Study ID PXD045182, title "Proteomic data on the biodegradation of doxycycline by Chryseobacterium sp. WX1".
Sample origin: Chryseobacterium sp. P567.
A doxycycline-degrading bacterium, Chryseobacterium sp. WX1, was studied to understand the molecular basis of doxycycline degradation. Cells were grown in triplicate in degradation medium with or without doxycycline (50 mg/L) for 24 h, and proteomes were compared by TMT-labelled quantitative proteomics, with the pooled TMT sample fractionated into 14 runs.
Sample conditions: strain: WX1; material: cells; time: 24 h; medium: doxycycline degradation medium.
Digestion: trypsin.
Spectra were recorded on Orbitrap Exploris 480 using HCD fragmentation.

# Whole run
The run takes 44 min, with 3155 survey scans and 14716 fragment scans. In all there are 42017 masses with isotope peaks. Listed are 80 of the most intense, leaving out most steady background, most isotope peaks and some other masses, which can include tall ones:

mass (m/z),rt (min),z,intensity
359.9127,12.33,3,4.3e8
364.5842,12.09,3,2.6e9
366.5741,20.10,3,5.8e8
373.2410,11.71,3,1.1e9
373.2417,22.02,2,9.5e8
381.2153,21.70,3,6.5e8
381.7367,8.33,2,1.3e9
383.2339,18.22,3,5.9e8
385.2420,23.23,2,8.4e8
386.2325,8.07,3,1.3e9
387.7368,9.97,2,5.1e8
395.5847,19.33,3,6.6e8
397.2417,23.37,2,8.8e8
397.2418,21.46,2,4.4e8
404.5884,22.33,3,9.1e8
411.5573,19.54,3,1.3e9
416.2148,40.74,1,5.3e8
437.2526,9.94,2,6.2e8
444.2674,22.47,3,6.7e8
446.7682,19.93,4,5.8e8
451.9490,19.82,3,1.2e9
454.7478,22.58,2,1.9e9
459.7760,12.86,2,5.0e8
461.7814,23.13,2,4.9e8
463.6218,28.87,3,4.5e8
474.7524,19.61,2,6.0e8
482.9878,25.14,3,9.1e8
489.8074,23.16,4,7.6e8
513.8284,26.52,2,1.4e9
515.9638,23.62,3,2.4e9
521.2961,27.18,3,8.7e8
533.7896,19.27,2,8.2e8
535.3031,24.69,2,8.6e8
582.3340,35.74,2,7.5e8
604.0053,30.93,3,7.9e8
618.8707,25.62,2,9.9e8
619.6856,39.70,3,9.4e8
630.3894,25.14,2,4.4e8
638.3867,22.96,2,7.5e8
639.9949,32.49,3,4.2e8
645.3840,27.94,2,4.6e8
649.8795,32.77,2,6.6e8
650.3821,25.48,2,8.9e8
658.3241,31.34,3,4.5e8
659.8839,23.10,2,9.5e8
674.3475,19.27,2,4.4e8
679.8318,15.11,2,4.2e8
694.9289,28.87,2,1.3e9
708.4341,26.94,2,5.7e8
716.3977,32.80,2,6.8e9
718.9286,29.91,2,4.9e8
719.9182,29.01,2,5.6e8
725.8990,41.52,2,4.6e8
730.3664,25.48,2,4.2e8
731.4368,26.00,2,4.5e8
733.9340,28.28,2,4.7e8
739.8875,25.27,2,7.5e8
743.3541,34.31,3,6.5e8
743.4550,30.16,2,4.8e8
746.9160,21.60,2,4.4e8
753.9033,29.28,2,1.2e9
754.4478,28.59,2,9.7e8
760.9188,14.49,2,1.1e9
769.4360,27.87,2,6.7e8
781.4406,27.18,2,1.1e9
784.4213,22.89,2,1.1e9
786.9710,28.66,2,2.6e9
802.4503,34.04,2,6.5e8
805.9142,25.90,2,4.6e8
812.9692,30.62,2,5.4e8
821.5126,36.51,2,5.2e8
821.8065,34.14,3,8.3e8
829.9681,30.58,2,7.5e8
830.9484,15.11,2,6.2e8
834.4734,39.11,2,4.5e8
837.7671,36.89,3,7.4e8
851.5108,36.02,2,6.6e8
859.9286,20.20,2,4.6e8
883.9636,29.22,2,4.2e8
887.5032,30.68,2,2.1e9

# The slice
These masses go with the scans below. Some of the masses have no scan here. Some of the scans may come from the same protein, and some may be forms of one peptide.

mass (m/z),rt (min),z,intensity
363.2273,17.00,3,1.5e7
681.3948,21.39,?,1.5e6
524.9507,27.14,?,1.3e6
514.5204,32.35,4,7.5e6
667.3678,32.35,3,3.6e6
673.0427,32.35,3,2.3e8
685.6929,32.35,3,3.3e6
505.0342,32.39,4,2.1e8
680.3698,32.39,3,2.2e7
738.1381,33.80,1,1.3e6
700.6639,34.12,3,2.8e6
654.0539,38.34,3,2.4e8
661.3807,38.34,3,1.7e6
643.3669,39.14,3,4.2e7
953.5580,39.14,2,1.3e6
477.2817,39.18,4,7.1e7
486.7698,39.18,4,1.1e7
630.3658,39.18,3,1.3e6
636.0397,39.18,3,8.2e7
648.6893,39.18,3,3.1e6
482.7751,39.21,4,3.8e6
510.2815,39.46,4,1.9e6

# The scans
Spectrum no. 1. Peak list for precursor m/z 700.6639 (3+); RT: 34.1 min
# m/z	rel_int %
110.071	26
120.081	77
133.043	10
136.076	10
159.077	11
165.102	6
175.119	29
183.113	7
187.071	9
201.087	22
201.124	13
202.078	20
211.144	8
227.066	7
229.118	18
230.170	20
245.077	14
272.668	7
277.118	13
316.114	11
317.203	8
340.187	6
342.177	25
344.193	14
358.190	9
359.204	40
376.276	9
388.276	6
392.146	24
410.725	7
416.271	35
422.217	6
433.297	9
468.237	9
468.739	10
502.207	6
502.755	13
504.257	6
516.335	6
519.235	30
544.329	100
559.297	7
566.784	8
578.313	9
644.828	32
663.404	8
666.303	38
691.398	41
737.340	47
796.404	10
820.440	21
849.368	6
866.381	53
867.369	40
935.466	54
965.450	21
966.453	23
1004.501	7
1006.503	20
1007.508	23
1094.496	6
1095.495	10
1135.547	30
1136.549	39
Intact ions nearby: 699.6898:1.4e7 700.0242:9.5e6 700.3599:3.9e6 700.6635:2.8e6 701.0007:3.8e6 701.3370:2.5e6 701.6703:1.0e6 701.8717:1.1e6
Identified fragments: y(1) +R = 175.119 | y(3) +PS = 359.204 | y(4) +C(+57.02) = 519.235 | y(5) +F = 666.303 | y(6) +A = 737.340 | y(7) +E = 866.381 | y(8) +V = 965.450 | y(9) +E = 1094.496 | b(1) +(+229.16)-S = 317.203 | b(2) +V = 416.271 | b(3) +Q = 544.329 | b(4) +F = 691.398 | b(5) +E = 820.440 | b(6) +D = 935.466 | b(7) +A = 1006.503 | b(8) +E = 1135.547 | y(3)-17 = 342.177 | y(4)-17 = 502.207 | a(2) = 388.276 | a(3) = 516.335 | a(4) = 663.404 | internal-DA-28 = 159.077 | internal-DA = 187.071 | internal-AE = 201.087 | internal-EV-28 = 201.124 | internal-ED-18 = 227.066 | internal-EV = 229.118 | internal-ED = 245.077 | internal-FE = 277.118 | internal-EDA = 316.114 | internal-FED = 392.146 | F immonium = 120.081 | C(cam) immonium = 133.043 | intact tag = 230.170 | y(8) 13C = 966.453 | b(7) 13C = 1007.508 | b(8) 13C = 1136.549
Likeliest peptide: (+229.16)-SVQFEDAEVEAFC(+57.02)PSR [high, 90%]

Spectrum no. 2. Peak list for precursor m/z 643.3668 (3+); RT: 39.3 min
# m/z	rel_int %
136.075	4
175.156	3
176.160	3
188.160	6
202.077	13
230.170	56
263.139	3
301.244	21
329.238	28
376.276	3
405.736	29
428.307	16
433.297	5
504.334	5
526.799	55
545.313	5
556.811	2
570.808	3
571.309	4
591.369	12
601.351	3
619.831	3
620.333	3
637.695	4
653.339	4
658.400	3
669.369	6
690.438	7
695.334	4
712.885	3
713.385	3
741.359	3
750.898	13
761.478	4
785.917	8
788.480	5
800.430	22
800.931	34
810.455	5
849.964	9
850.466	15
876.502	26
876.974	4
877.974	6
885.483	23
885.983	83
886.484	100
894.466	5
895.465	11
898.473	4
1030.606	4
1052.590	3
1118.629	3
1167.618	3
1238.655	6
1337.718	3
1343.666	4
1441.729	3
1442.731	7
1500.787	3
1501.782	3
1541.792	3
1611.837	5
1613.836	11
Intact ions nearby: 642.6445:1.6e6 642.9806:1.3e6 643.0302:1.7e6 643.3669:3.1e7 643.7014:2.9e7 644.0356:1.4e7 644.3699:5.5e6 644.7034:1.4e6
Identified fragments: -
Likeliest peptide: no peptide assigned

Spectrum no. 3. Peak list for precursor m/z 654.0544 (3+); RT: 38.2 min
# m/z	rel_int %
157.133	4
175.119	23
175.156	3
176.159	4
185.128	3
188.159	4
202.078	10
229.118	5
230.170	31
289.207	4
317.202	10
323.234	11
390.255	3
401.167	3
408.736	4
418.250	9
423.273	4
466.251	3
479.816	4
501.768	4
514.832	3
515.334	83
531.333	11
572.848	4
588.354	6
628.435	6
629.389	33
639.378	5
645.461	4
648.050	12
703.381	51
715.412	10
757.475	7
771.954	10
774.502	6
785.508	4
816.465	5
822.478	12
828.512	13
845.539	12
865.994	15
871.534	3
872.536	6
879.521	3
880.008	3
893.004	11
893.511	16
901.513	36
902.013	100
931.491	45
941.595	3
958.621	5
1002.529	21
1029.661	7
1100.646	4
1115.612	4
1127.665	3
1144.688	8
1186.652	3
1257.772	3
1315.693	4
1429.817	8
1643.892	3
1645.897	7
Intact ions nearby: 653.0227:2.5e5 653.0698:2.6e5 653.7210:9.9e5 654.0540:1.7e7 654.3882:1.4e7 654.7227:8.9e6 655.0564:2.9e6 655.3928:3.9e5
Identified fragments: y(1) +R = 175.119 | y(3) +LK(+229.16) = 645.461 | y(3)^2+ = 323.234 | y(4) +E = 774.502 | y(5) +A = 845.539 | y(5)^2+ = 423.273 | y(6) +L = 958.621 | y(6)^2+ = 479.816 | y(7) +A = 1029.661 | y(7)^2+ = 515.334 | y(8) +D = 1144.688 | y(8)^2+ = 572.848 | y(9) +I = 1257.772 | y(9)^2+ = 629.389 | y(11) +GD = 1429.817 | y(11)^2+ = 715.412 | y(12)^2+ +L = 771.954 | y(13)^2+ +T = 822.478 | b(1) +(+229.16)-S = 317.202 | b(2) +T = 418.250 | b(3) +L = 531.333 | b(4) +G = 588.354 | b(5) +D = 703.381 | b(6) +I = 816.465 | b(7) +D = 931.491 | b(8) +A = 1002.529 | b(9) +L = 1115.612 | b(10) +A = 1186.652 | b(11) +E = 1315.693 | y(3)-17 = 628.435 | y(4)-17 = 757.475 | y(5)-17 = 828.512 | y(6)-17 = 941.595 | y(8)-17 = 1127.665 | a(1) = 289.207 | a(2) = 390.255 | p-18^3+ = 648.050 | internal-AL-28 = 157.133 | internal-AL = 185.128 | internal-DI = 229.118 | internal-GDID = 401.167 | intact tag = 230.170
Likeliest peptide: (+229.16)-STLGDIDALAELK(+229.16)R [very high, 99%]

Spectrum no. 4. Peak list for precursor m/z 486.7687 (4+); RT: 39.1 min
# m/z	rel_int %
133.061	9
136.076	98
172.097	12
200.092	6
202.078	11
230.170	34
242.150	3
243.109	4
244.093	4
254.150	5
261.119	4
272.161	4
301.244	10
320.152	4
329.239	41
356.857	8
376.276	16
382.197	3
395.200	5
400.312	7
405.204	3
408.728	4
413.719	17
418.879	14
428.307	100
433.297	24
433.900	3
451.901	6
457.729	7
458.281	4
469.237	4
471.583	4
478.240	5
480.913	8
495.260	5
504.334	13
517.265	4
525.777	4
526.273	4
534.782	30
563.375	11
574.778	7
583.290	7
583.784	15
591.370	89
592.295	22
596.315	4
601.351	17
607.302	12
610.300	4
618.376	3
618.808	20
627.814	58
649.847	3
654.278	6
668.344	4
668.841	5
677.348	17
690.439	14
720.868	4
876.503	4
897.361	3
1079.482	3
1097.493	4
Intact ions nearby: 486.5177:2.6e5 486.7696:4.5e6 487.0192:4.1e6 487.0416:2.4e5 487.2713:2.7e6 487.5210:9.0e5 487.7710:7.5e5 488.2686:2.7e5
Identified fragments: y(1) +K(+229.16) = 376.276 | y(2) +G = 433.297 | y(3) +A = 504.334 | y(4) +N = 618.376 | y(7)^2+ +E(+37.95)GL = 478.240 | y(8)^2+ +L = 534.782 | y(9)^2+ +D = 592.295 | y(10)^2+ +A = 627.814 | y(11)^2+ +V = 677.348 | b(1) +(+229.16)-V = 329.239 | b(2) +V = 428.307 | b(3) +Y = 591.370 | b(4) +V = 690.439 | b(6) +AD = 876.503 | y(4)-17 = 601.351 | y(7)-18^2+ = 469.237 | y(8)-18^2+ = 525.777 | y(8)-17^2+ = 526.273 | y(9)-18^2+ = 583.290 | y(9)-17^2+ = 583.784 | y(10)-18^2+ = 618.808 | y(11)-18^2+ = 668.344 | y(11)-17^2+ = 668.841 | a(1) = 301.244 | a(2) = 400.312 | a(3) = 563.375 | internal-NAG = 243.109 | Y immonium = 136.076 | intact tag = 230.170
Likeliest peptide: (+229.16)-VVYVADLEGLNAGK(+229.16) plus a calcium ion in place of two protons (+37.947 Da), site not determined [high, 90%]

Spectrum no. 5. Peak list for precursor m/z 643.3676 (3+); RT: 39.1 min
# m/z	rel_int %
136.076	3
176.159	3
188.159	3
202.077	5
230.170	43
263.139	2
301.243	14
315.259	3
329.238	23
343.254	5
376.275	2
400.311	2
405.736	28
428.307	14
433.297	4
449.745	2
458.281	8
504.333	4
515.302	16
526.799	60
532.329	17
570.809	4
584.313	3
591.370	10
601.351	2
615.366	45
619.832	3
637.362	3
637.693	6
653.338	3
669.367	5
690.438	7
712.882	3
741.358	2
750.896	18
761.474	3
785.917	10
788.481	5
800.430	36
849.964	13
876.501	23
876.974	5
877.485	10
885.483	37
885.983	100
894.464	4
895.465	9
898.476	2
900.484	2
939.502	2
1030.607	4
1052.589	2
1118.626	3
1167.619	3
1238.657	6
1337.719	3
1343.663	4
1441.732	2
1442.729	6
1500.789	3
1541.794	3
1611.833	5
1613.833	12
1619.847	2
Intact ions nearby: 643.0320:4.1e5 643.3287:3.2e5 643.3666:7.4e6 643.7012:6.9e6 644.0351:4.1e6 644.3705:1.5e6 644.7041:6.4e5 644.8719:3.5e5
Against scan 4, this peptide measures about 15.96 Da lighter. Recurring here: that scan's b(1), b(2), b(3), b(4), b(6), y(1), y(2) and y(3). Moved by the same mass, divided by the ion's charge: that scan's y(8)^2+ to 526.799, y(9)^2+ to 584.313, y(10)^2+ to 619.832, y(11)^2+ to 669.367.
Identified fragments: y(1) +K(+229.16) = 376.275 | y(2) +G = 433.297 | y(3) +A = 504.333 | y(6) +GLN = 788.481 | y(7) +E(+21.98) = 939.502 | y(8) +L = 1052.589 | y(8)^2+ = 526.799 | y(9) +D = 1167.619 | y(9)^2+ = 584.313 | y(10) +A = 1238.657 | y(10)^2+ = 619.832 | y(11) +V = 1337.719 | y(11)^2+ = 669.367 | y(12) +Y = 1500.789 | y(12)^2+ = 750.896 | y(13)^2+ +V = 800.430 | b(1) +(+229.16)-V = 329.238 | b(2) +V = 428.307 | b(3) +Y = 591.370 | b(4) +V = 690.438 | b(5) +A = 761.474 | b(6) +D = 876.501 | y(4)-17 = 601.351 | a(1) = 301.243 | a(2) = 400.311 | p-18^3+ = 637.362 | p-17^3+ = 637.693 | Y immonium = 136.076 | intact tag = 230.170
Likeliest peptide: (+229.16)-VVYVADLEGLNAGK(+229.16) with a sodium ion in place of a proton (+21.982 Da) (unlocalised) [high, 90%]

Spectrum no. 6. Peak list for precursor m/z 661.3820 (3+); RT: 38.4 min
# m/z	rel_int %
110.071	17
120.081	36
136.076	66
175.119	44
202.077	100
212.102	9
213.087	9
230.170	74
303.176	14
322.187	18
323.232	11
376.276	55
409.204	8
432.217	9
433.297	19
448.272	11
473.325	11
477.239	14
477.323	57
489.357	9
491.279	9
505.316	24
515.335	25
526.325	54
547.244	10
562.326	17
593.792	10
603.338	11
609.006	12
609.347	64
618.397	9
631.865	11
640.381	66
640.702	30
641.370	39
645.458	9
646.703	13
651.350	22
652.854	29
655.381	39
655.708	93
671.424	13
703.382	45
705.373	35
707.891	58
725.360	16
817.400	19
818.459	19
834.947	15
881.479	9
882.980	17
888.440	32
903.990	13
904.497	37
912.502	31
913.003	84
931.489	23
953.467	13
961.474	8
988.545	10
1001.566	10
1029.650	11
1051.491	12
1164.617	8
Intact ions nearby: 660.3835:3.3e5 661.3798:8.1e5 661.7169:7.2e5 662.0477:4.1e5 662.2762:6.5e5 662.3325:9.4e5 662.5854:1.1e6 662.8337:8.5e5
Identified fragments: -
Likeliest peptide: no confident match

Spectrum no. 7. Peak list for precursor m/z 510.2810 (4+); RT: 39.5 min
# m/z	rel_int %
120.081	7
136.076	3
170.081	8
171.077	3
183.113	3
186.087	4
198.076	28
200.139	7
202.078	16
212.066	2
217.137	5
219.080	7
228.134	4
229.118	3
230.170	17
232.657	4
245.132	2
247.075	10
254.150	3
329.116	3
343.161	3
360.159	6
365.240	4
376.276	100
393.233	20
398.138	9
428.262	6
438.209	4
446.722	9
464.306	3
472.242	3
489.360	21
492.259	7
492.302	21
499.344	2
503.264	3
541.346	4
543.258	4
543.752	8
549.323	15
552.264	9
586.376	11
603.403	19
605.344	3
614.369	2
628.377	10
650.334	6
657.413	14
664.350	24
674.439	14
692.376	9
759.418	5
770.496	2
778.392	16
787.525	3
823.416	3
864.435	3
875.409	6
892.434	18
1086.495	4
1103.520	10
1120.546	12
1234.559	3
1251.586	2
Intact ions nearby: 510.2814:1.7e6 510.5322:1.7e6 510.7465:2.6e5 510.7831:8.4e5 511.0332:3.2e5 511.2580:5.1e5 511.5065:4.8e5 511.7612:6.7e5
Identified fragments: y(1) +K(+229.16) = 376.276 | y(2) +I = 489.360 | y(3) +N = 603.403 | y(4) +A = 674.439 | y(5) +L = 787.525 | b(1) +(+229.16)-Y = 393.233 | b(2) +V = 492.302 | b(3) +G = 549.323 | b(4) +D = 664.350 | b(5) +N = 778.392 | b(6) +N = 892.434 | b(8) +LD = 1120.546 | b(9) +M = 1251.586 | y(3)-17 = 586.376 | y(4)-17 = 657.413 | y(5)-17 = 770.496 | b(6)-17 = 875.409 | b(8)-17 = 1103.520 | b(9)-17 = 1234.559 | a(1) = 365.240 | a(2) = 464.306 | a(6) = 864.435 | internal-AN = 186.087 | internal-NL-28 = 200.139 | internal-ML-28 = 217.137 | internal-DM-28 = 219.080 | internal-NL = 228.134 | internal-LD = 229.118 | internal-ML = 245.132 | internal-DM = 247.075 | internal-NLD = 343.161 | internal-LDM = 360.159 | Y immonium = 136.076 | intact tag = 230.170
Likeliest peptide: (+229.16)-YVGDNNLDMLANIK(+229.16) [very high, 99%]

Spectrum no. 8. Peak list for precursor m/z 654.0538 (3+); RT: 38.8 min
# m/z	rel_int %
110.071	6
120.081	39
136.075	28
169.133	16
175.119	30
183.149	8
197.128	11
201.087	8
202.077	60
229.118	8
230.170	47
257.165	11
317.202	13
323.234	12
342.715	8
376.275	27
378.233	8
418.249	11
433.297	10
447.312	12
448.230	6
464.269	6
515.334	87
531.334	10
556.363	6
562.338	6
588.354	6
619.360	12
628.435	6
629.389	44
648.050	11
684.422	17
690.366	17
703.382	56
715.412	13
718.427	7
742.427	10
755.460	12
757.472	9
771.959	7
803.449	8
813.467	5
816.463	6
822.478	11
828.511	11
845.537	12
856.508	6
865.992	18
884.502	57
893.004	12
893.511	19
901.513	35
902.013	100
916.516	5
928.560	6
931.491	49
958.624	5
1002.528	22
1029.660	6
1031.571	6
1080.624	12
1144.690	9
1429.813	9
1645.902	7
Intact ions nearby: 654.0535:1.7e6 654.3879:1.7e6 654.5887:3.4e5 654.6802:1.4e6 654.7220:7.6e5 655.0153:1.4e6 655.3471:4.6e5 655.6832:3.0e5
Same precursor as scan 3. Shared peaks include scan 3's y(7), y(7)^2+, y(8), y(9)^2+, y(11), y(11)^2+, y(12)^2+ and y(13)^2+.
Identified fragments: y(1) +R = 175.119 | y(3)^2+ +LK(+229.16) = 323.234 | y(5) +AE = 845.537 | y(6) +L = 958.624 | y(7) +A = 1029.660 | y(7)^2+ = 515.334 | y(8) +D = 1144.690 | y(9)^2+ +I = 629.389 | y(11) +GD = 1429.813 | y(11)^2+ = 715.412 | y(12)^2+ +L = 771.959 | y(13)^2+ +T = 822.478 | b(1) +(+229.16)-S = 317.202 | b(2) +T = 418.249 | b(3) +L = 531.334 | b(4) +G = 588.354 | b(5) +D = 703.382 | b(6) +I = 816.463 | b(7) +D = 931.491 | b(8) +A = 1002.528 | y(3)-17 = 628.435 | y(4)-17 = 757.472 | y(5)-17 = 828.511 | y(13)-18^2+ = 813.467 | p-18^3+ = 648.050 | internal-AE = 201.087 | internal-DI = 229.118 | intact tag = 230.170
Likeliest peptide: (+229.16)-STLGDIDALAELK(+229.16)R [very high, 99%]

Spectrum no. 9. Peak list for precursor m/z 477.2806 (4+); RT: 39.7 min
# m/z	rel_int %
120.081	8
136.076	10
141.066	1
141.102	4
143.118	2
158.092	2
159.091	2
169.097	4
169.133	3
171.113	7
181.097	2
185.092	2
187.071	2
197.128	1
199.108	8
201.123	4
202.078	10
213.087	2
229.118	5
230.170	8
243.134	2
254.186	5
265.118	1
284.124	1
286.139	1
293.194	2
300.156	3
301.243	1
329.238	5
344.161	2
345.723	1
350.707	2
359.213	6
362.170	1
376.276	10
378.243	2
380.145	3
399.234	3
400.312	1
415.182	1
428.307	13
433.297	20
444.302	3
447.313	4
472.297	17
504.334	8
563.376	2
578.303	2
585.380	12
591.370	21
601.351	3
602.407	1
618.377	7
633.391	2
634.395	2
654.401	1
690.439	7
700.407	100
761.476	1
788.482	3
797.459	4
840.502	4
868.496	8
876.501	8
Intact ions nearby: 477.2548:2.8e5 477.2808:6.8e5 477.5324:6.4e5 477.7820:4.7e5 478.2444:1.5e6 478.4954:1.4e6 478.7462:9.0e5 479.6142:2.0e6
Relative to scan 5, this peptide measures about 21.99 Da lighter. Shared peaks include scan 5's b(3), b(4), b(5), b(6), y(1), y(2), y(3) and y(6).
Identified fragments: y(1) +K(+229.16) = 376.276 | y(2) +G = 433.297 | y(3) +A = 504.334 | y(4) +N = 618.377 | y(6) +GL = 788.482 | b(1) +(+229.16)-V = 329.238 | b(2) +V = 428.307 | b(3) +Y = 591.370 | b(4) +V = 690.439 | b(5) +A = 761.476 | b(6) +D = 876.501 | y(4)-17 = 601.351 | a(1) = 301.243 | a(2) = 400.312 | a(3) = 563.376 | internal-VAD = 286.139 | internal-ADL = 300.156 | internal-DLEG = 415.182 | Y immonium = 136.076 | intact tag = 230.170
Likeliest peptide: (+229.16)-VVYVADLEGLNAGK(+229.16) [very high, 99%]

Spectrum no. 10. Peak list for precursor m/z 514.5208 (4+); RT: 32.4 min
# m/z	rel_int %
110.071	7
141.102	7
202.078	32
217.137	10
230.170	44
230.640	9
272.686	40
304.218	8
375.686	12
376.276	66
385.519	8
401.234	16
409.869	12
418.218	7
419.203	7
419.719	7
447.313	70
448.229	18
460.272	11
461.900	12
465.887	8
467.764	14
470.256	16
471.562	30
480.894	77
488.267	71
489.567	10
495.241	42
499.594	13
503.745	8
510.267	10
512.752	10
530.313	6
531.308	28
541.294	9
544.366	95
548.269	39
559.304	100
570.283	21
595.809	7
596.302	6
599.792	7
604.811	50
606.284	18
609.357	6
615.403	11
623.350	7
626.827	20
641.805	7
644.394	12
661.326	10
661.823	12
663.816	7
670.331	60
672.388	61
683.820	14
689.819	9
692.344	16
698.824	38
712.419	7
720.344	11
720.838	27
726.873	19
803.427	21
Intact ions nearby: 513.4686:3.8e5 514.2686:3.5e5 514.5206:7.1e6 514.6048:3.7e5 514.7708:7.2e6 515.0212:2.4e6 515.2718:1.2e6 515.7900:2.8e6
Identified fragments: y(1) +K(+229.16) = 376.276 | y(2) +A = 447.313 | y(3) +P = 544.366 | y(3)^2+ = 272.686 | y(4) +A = 615.403 | y(9)^2+ = 570.283 | y(10)^2+ +I = 626.827 | y(11)^2+ +M = 692.344 | b(2) +(+229.16)-GN = 401.234 | b(3) +S = 488.267 | b(4) +A = 559.304 | b(5) +L = 672.388 | b(6) +M = 803.427 | y(5)-17 = 712.419 | b(3)-18 = 470.256 | b(4)-18 = 541.294 | a(3) = 460.272 | a(4) = 531.308 | a(5) = 644.394 | p-17^4+ = 510.267 | intact tag = 230.170
Likeliest peptide: (+229.16)-GNSALMIAETANAPAK(+229.16) and a calcium ion in place of two protons (+37.947 Da), position not fixed by the fragments [high, 90%]

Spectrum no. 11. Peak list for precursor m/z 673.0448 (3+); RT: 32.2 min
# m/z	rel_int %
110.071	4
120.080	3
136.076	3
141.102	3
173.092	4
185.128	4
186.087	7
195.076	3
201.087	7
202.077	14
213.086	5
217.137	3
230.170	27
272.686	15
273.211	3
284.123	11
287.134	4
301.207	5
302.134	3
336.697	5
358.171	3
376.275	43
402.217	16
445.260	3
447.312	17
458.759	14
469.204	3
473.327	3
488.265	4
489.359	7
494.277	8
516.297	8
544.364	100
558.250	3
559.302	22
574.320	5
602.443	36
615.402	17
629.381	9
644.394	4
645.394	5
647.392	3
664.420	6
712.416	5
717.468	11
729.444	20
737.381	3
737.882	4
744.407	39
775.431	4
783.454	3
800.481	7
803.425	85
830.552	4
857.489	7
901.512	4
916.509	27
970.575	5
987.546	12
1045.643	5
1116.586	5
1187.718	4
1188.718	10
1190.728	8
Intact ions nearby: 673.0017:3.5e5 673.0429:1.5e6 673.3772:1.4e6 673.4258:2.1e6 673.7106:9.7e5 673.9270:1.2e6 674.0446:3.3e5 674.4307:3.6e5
Against scan 10, this peptide measures about 37.94 Da lighter. The peaks in common include that scan's b(3), b(4), b(6), y(1), y(2), y(3), y(3)^2+ and y(4).
Identified fragments: y(1) +K(+229.16) = 376.275 | y(2) +A = 447.312 | y(3) +P = 544.364 | y(3)^2+ = 272.686 | y(4) +A = 615.402 | y(5) +N = 729.444 | y(6) +A = 800.481 | b(3) +(+229.16)-GNS = 488.265 | b(4) +A = 559.302 | b(6) +LM = 803.425 | b(7) +I = 916.509 | b(8) +A = 987.546 | b(9) +E = 1116.586 | y(5)-17 = 712.416 | y(6)-17 = 783.454 | a(6) = 775.431 | internal-TA = 173.092 | internal-AL = 185.128 | internal-AN = 186.087 | internal-AE = 201.087 | internal-AET-18 = 284.123 | internal-TAN = 287.134 | internal-AET = 302.134 | internal-TANA = 358.171 | intact tag = 230.170
Likeliest peptide: (+229.16)-GNSALMIAETANAPAK(+229.16) [very high, 99%]

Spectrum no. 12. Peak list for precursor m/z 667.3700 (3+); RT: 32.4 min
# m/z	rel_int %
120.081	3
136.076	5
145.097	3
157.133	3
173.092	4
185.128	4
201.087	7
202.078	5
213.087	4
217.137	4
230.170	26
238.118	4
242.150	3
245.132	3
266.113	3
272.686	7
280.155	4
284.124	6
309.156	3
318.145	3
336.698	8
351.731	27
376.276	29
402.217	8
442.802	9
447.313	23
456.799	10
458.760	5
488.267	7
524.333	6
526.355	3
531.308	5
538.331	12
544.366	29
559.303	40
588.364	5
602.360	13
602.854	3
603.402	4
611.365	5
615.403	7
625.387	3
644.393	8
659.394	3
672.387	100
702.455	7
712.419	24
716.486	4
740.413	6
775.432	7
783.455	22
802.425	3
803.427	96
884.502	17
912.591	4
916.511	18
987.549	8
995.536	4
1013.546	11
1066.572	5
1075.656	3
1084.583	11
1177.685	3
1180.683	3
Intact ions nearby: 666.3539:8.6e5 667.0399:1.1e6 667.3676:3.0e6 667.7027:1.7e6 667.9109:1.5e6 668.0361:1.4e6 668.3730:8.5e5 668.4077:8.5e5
Relative to scan 11, this peptide measures about 17.02 Da lighter. Recurring here: that scan's b(6), b(7), b(8), y(1), y(2), y(3), y(3)^2+ and y(4). Shifted by that mass: scan 11's y(5) to 712.419, y(6) to 783.455.
Identified fragments: y(1) +K(+229.16) = 376.276 | y(2) +A = 447.313 | y(3) +P = 544.366 | y(3)^2+ = 272.686 | y(4) +A = 615.403 | y(5) +N(-17.03) = 712.419 | y(6) +A = 783.455 | y(7) +T = 884.502 | y(8) +E = 1013.546 | y(9) +A = 1084.583 | b(3) +(+229.16)-GNS = 488.267 | b(4) +A = 559.303 | b(5) +L = 672.387 | b(6) +M = 803.427 | b(7) +I = 916.511 | b(8) +A = 987.549 | y(3)-18 = 526.355 | y(8)-18 = 995.536 | y(9)-18 = 1066.572 | a(4) = 531.308 | a(5) = 644.393 | a(6) = 775.432 | internal-TA-28 = 145.097 | internal-AL-28 = 157.133 | internal-TA = 173.092 | internal-AL = 185.128 | internal-AE = 201.087 | internal-LM-28 = 217.137 | internal-LM = 245.132 | internal-N(-17.03)AP = 266.113 | intact tag = 230.170
Likeliest peptide: (+229.16)-GNSALMIAETAN(-17.03)APAK(+229.16) [moderate, 75%]; or something else [very low, 25%]

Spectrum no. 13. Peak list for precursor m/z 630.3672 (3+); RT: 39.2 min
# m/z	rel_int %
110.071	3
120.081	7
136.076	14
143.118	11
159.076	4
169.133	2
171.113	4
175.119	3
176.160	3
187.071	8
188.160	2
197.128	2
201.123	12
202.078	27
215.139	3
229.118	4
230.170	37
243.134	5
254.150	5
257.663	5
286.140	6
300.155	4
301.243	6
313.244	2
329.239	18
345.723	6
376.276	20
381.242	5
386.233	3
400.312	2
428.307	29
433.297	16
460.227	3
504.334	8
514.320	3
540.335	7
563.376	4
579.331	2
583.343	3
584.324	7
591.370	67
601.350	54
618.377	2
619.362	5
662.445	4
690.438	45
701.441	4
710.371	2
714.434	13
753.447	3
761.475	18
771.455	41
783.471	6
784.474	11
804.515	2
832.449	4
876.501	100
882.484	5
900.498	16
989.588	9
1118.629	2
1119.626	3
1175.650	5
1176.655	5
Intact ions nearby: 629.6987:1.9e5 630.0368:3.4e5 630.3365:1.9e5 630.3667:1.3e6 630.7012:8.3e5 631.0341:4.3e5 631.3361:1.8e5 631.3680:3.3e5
Relative to scan 9, this peptide measures about 17.01 Da lighter. The peaks in common include scan 9's b(2), b(3), b(4), b(5), b(6), y(1), y(2) and y(3). Moved by the same mass: that scan's y(4) to 601.350, y(6) to 771.455.
Identified fragments: y(1) +K(+229.16) = 376.276 | y(2) +G = 433.297 | y(3) +A = 504.334 | y(4) +N(-17.03) = 601.350 | y(5) +L = 714.434 | y(6) +G = 771.455 | y(6)^2+ = 386.233 | y(7) +E = 900.498 | b(1) +(+229.16)-V = 329.239 | b(2) +V = 428.307 | b(3) +Y = 591.370 | b(4) +V = 690.438 | b(5) +A = 761.475 | b(6) +D = 876.501 | b(7) +L = 989.588 | b(8) +E = 1118.629 | b(9) +G = 1175.650 | y(4)-18 = 583.343 | y(4)-17 = 584.324 | y(7)-18 = 882.484 | a(1) = 301.243 | a(2) = 400.312 | a(3) = 563.376 | a(4) = 662.445 | internal-VA-28 = 143.118 | internal-AD-28 = 159.076 | internal-VA = 171.113 | internal-AD = 187.071 | internal-DL-28 = 201.123 | internal-LE-28 = 215.139 | internal-DL = 229.118 | internal-LE = 243.134 | internal-VAD = 286.140 | internal-ADL = 300.155 | Y immonium = 136.076 | intact tag = 230.170 | b(8) 13C = 1119.626 | b(9) 13C = 1176.655
Likeliest peptide: (+229.16)-VVYVADLEGLN(-17.03)AGK(+229.16) [moderate, 75%]; or something else [very low, 25%]

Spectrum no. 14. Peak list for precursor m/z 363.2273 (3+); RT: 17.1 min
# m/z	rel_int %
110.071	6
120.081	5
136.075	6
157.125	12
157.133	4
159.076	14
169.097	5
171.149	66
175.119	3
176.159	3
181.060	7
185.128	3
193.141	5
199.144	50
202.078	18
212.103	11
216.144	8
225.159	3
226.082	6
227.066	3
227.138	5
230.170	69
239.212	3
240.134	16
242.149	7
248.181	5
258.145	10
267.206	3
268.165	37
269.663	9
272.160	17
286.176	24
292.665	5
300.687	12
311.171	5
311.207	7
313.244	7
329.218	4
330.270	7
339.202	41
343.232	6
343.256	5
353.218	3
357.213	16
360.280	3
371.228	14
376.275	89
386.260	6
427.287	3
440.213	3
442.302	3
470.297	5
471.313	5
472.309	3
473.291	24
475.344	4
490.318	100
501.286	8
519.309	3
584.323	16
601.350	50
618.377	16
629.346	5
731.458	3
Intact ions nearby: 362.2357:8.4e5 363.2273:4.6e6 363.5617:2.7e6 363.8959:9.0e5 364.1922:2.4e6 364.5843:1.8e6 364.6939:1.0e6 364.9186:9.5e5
Identified fragments: y(1) +K(+229.16) = 376.275 | y(2) +N = 490.318 | y(3) +Q = 618.377 | y(4) +L = 731.458 | b(2) +VV = 199.144 | b(3) +S = 286.176 | b(4) +A = 357.213 | b(5) +L = 470.297 | y(2)-18 = 472.309 | y(2)-17 = 473.291 | y(3)-17 = 601.350 | b(3)-18 = 268.165 | b(4)-18 = 339.202 | a(2) = 171.149 | a(4) = 329.218 | a(5) = 442.302 | internal-AL-28 = 157.133 | internal-SA = 159.076 | internal-AL = 185.128 | internal-VSA-18 = 240.134 | internal-LQ = 242.149 | internal-VSA = 258.145 | internal-SAL = 272.160 | internal-VSAL = 371.228 | intact tag = 230.170
Likeliest peptide: VVSALQNK(+229.16) [very high, 99%]

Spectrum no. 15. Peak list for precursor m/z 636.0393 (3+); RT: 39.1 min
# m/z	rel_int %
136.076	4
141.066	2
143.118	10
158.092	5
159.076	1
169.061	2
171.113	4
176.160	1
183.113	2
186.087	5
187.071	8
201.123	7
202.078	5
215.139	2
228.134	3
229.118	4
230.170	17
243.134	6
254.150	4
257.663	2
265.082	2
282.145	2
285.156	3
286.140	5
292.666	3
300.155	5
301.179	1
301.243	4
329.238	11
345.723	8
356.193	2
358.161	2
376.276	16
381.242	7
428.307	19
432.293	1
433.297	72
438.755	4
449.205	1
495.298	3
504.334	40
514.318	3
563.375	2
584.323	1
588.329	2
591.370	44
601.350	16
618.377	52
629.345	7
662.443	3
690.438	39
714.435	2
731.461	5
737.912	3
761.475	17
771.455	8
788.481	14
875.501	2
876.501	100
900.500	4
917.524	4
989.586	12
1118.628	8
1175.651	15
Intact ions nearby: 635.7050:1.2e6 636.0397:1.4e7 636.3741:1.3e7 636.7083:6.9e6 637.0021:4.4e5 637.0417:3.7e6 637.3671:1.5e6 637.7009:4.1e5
The same neutral mass as scan 9, at another charge. The peaks in common include scan 9's b(4), b(5), b(6), y(1), y(2), y(3), y(4) and y(6).
Identified fragments: y(1) +K(+229.16) = 376.276 | y(2) +G = 433.297 | y(3) +A = 504.334 | y(4) +N = 618.377 | y(5) +L = 731.461 | y(6) +G = 788.481 | y(7) +E = 917.524 | b(1) +(+229.16)-V = 329.238 | b(2) +V = 428.307 | b(3) +Y = 591.370 | b(4) +V = 690.438 | b(5) +A = 761.475 | b(6) +D = 876.501 | b(7) +L = 989.586 | b(8) +E = 1118.628 | b(9) +G = 1175.651 | y(4)-17 = 601.350 | y(4)-17^2+ = 301.179 | y(5)-17 = 714.435 | y(6)-17 = 771.455 | y(7)-17 = 900.500 | a(1) = 301.243 | a(3) = 563.375 | a(4) = 662.443 | internal-VA-28 = 143.118 | internal-NA-28 = 158.092 | internal-AD-28 = 159.076 | internal-VA = 171.113 | internal-NA = 186.087 | internal-AD = 187.071 | internal-DL-28 = 201.123 | internal-LE-28 = 215.139 | internal-LN = 228.134 | internal-DL = 229.118 | internal-LE = 243.134 | internal-GLN = 285.156 | internal-VAD = 286.140 | internal-ADL = 300.155 | internal-GLNA = 356.193 | internal-DLE = 358.161 | internal-YVAD = 449.205 | Y immonium = 136.076 | intact tag = 230.170
Likeliest peptide: (+229.16)-VVYVADLEGLNAGK(+229.16) [very high, 99%]

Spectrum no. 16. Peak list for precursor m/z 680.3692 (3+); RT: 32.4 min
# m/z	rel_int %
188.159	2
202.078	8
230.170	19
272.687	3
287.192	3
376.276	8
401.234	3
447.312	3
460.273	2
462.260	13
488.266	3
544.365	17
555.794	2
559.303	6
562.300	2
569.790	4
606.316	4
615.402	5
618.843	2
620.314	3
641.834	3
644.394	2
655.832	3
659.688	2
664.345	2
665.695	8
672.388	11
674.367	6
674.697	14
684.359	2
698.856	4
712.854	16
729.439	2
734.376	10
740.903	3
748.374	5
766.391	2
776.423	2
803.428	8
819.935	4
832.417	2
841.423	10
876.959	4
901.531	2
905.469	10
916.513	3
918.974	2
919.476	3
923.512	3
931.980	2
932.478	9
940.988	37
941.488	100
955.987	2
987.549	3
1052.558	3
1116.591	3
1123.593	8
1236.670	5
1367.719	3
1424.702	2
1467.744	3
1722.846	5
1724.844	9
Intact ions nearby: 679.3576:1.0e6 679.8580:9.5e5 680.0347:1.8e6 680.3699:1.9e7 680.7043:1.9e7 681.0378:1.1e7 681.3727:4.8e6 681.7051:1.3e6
Identified fragments: -
Likeliest peptide: no confident match

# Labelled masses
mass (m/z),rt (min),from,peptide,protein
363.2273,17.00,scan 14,VVSALQNK(+229.16),rplJ
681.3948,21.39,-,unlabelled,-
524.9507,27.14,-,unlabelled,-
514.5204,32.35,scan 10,"(+229.16)-GNSALMIAETANAPAK(+229.16) plus a calcium ion in place of two protons (+37.947 Da), site not determined",rplJ
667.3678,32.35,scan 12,(+229.16)-GNSALMIAETAN(-17.03)APAK(+229.16) (uncertain),"rplJ, if the peptide is right"
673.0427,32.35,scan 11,(+229.16)-GNSALMIAETANAPAK(+229.16),rplJ
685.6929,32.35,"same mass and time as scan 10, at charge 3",(+229.16)-GNSALMIAETANAPAK(+229.16) with a calcium ion in place of two protons (+37.947 Da); the site is not settled,rplJ
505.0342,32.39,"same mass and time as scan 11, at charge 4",(+229.16)-GNSALMIAETANAPAK(+229.16),rplJ
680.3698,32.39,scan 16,unlabelled,-
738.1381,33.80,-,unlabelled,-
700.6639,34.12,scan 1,(+229.16)-SVQFEDAEVEAFC(+57.02)PSR,Small ribosomal subunit protein bS1 (A0A0N1KSP9)
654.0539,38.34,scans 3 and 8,(+229.16)-STLGDIDALAELK(+229.16)R,Small ribosomal subunit protein bS1 (A0A0N1KSP9)
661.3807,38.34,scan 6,unlabelled,-
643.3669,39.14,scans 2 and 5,(+229.16)-VVYVADLEGLNAGK(+229.16) with a sodium ion in place of a proton (+21.982 Da) (unlocalised),rplJ
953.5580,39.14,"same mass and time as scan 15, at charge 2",(+229.16)-VVYVADLEGLNAGK(+229.16),rplJ
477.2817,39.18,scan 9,(+229.16)-VVYVADLEGLNAGK(+229.16),rplJ
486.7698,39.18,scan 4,"(+229.16)-VVYVADLEGLNAGK(+229.16), carrying a calcium ion in place of two protons (+37.947 Da) at an undetermined site",rplJ
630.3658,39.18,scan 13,(+229.16)-VVYVADLEGLN(-17.03)AGK(+229.16) (uncertain),"rplJ, if the peptide is right"
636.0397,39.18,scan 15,(+229.16)-VVYVADLEGLNAGK(+229.16),rplJ
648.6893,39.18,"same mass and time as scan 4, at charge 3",(+229.16)-VVYVADLEGLNAGK(+229.16) + a calcium ion in place of two protons (+37.947 Da) (site open),rplJ
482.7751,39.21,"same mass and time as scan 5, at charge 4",(+229.16)-VVYVADLEGLNAGK(+229.16) with a sodium ion in place of a proton (+21.982 Da); the site is not settled,rplJ
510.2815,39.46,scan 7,(+229.16)-YVGDNNLDMLANIK(+229.16),rplJ

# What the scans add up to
- Scans 1, 3 and 8: 2 peptides of Small ribosomal subunit protein bS1 (AOB46_04880, A0A0N1KSP9, Chryseobacterium indologenes). These scans cover residues 498-513 and 577-590 of its 596 residues.
- Scans 4, 5, 7, 9, 10, 11, 14 and 15: 4 peptides of Large ribosomal subunit protein uL10 (rplJ, A0A411DI83, Chryseobacterium indologenes). These scans cover residues 22-35, 79-94, 118-131 and 151-158 of its 195 residues. Scans 12 and 13 may belong here too.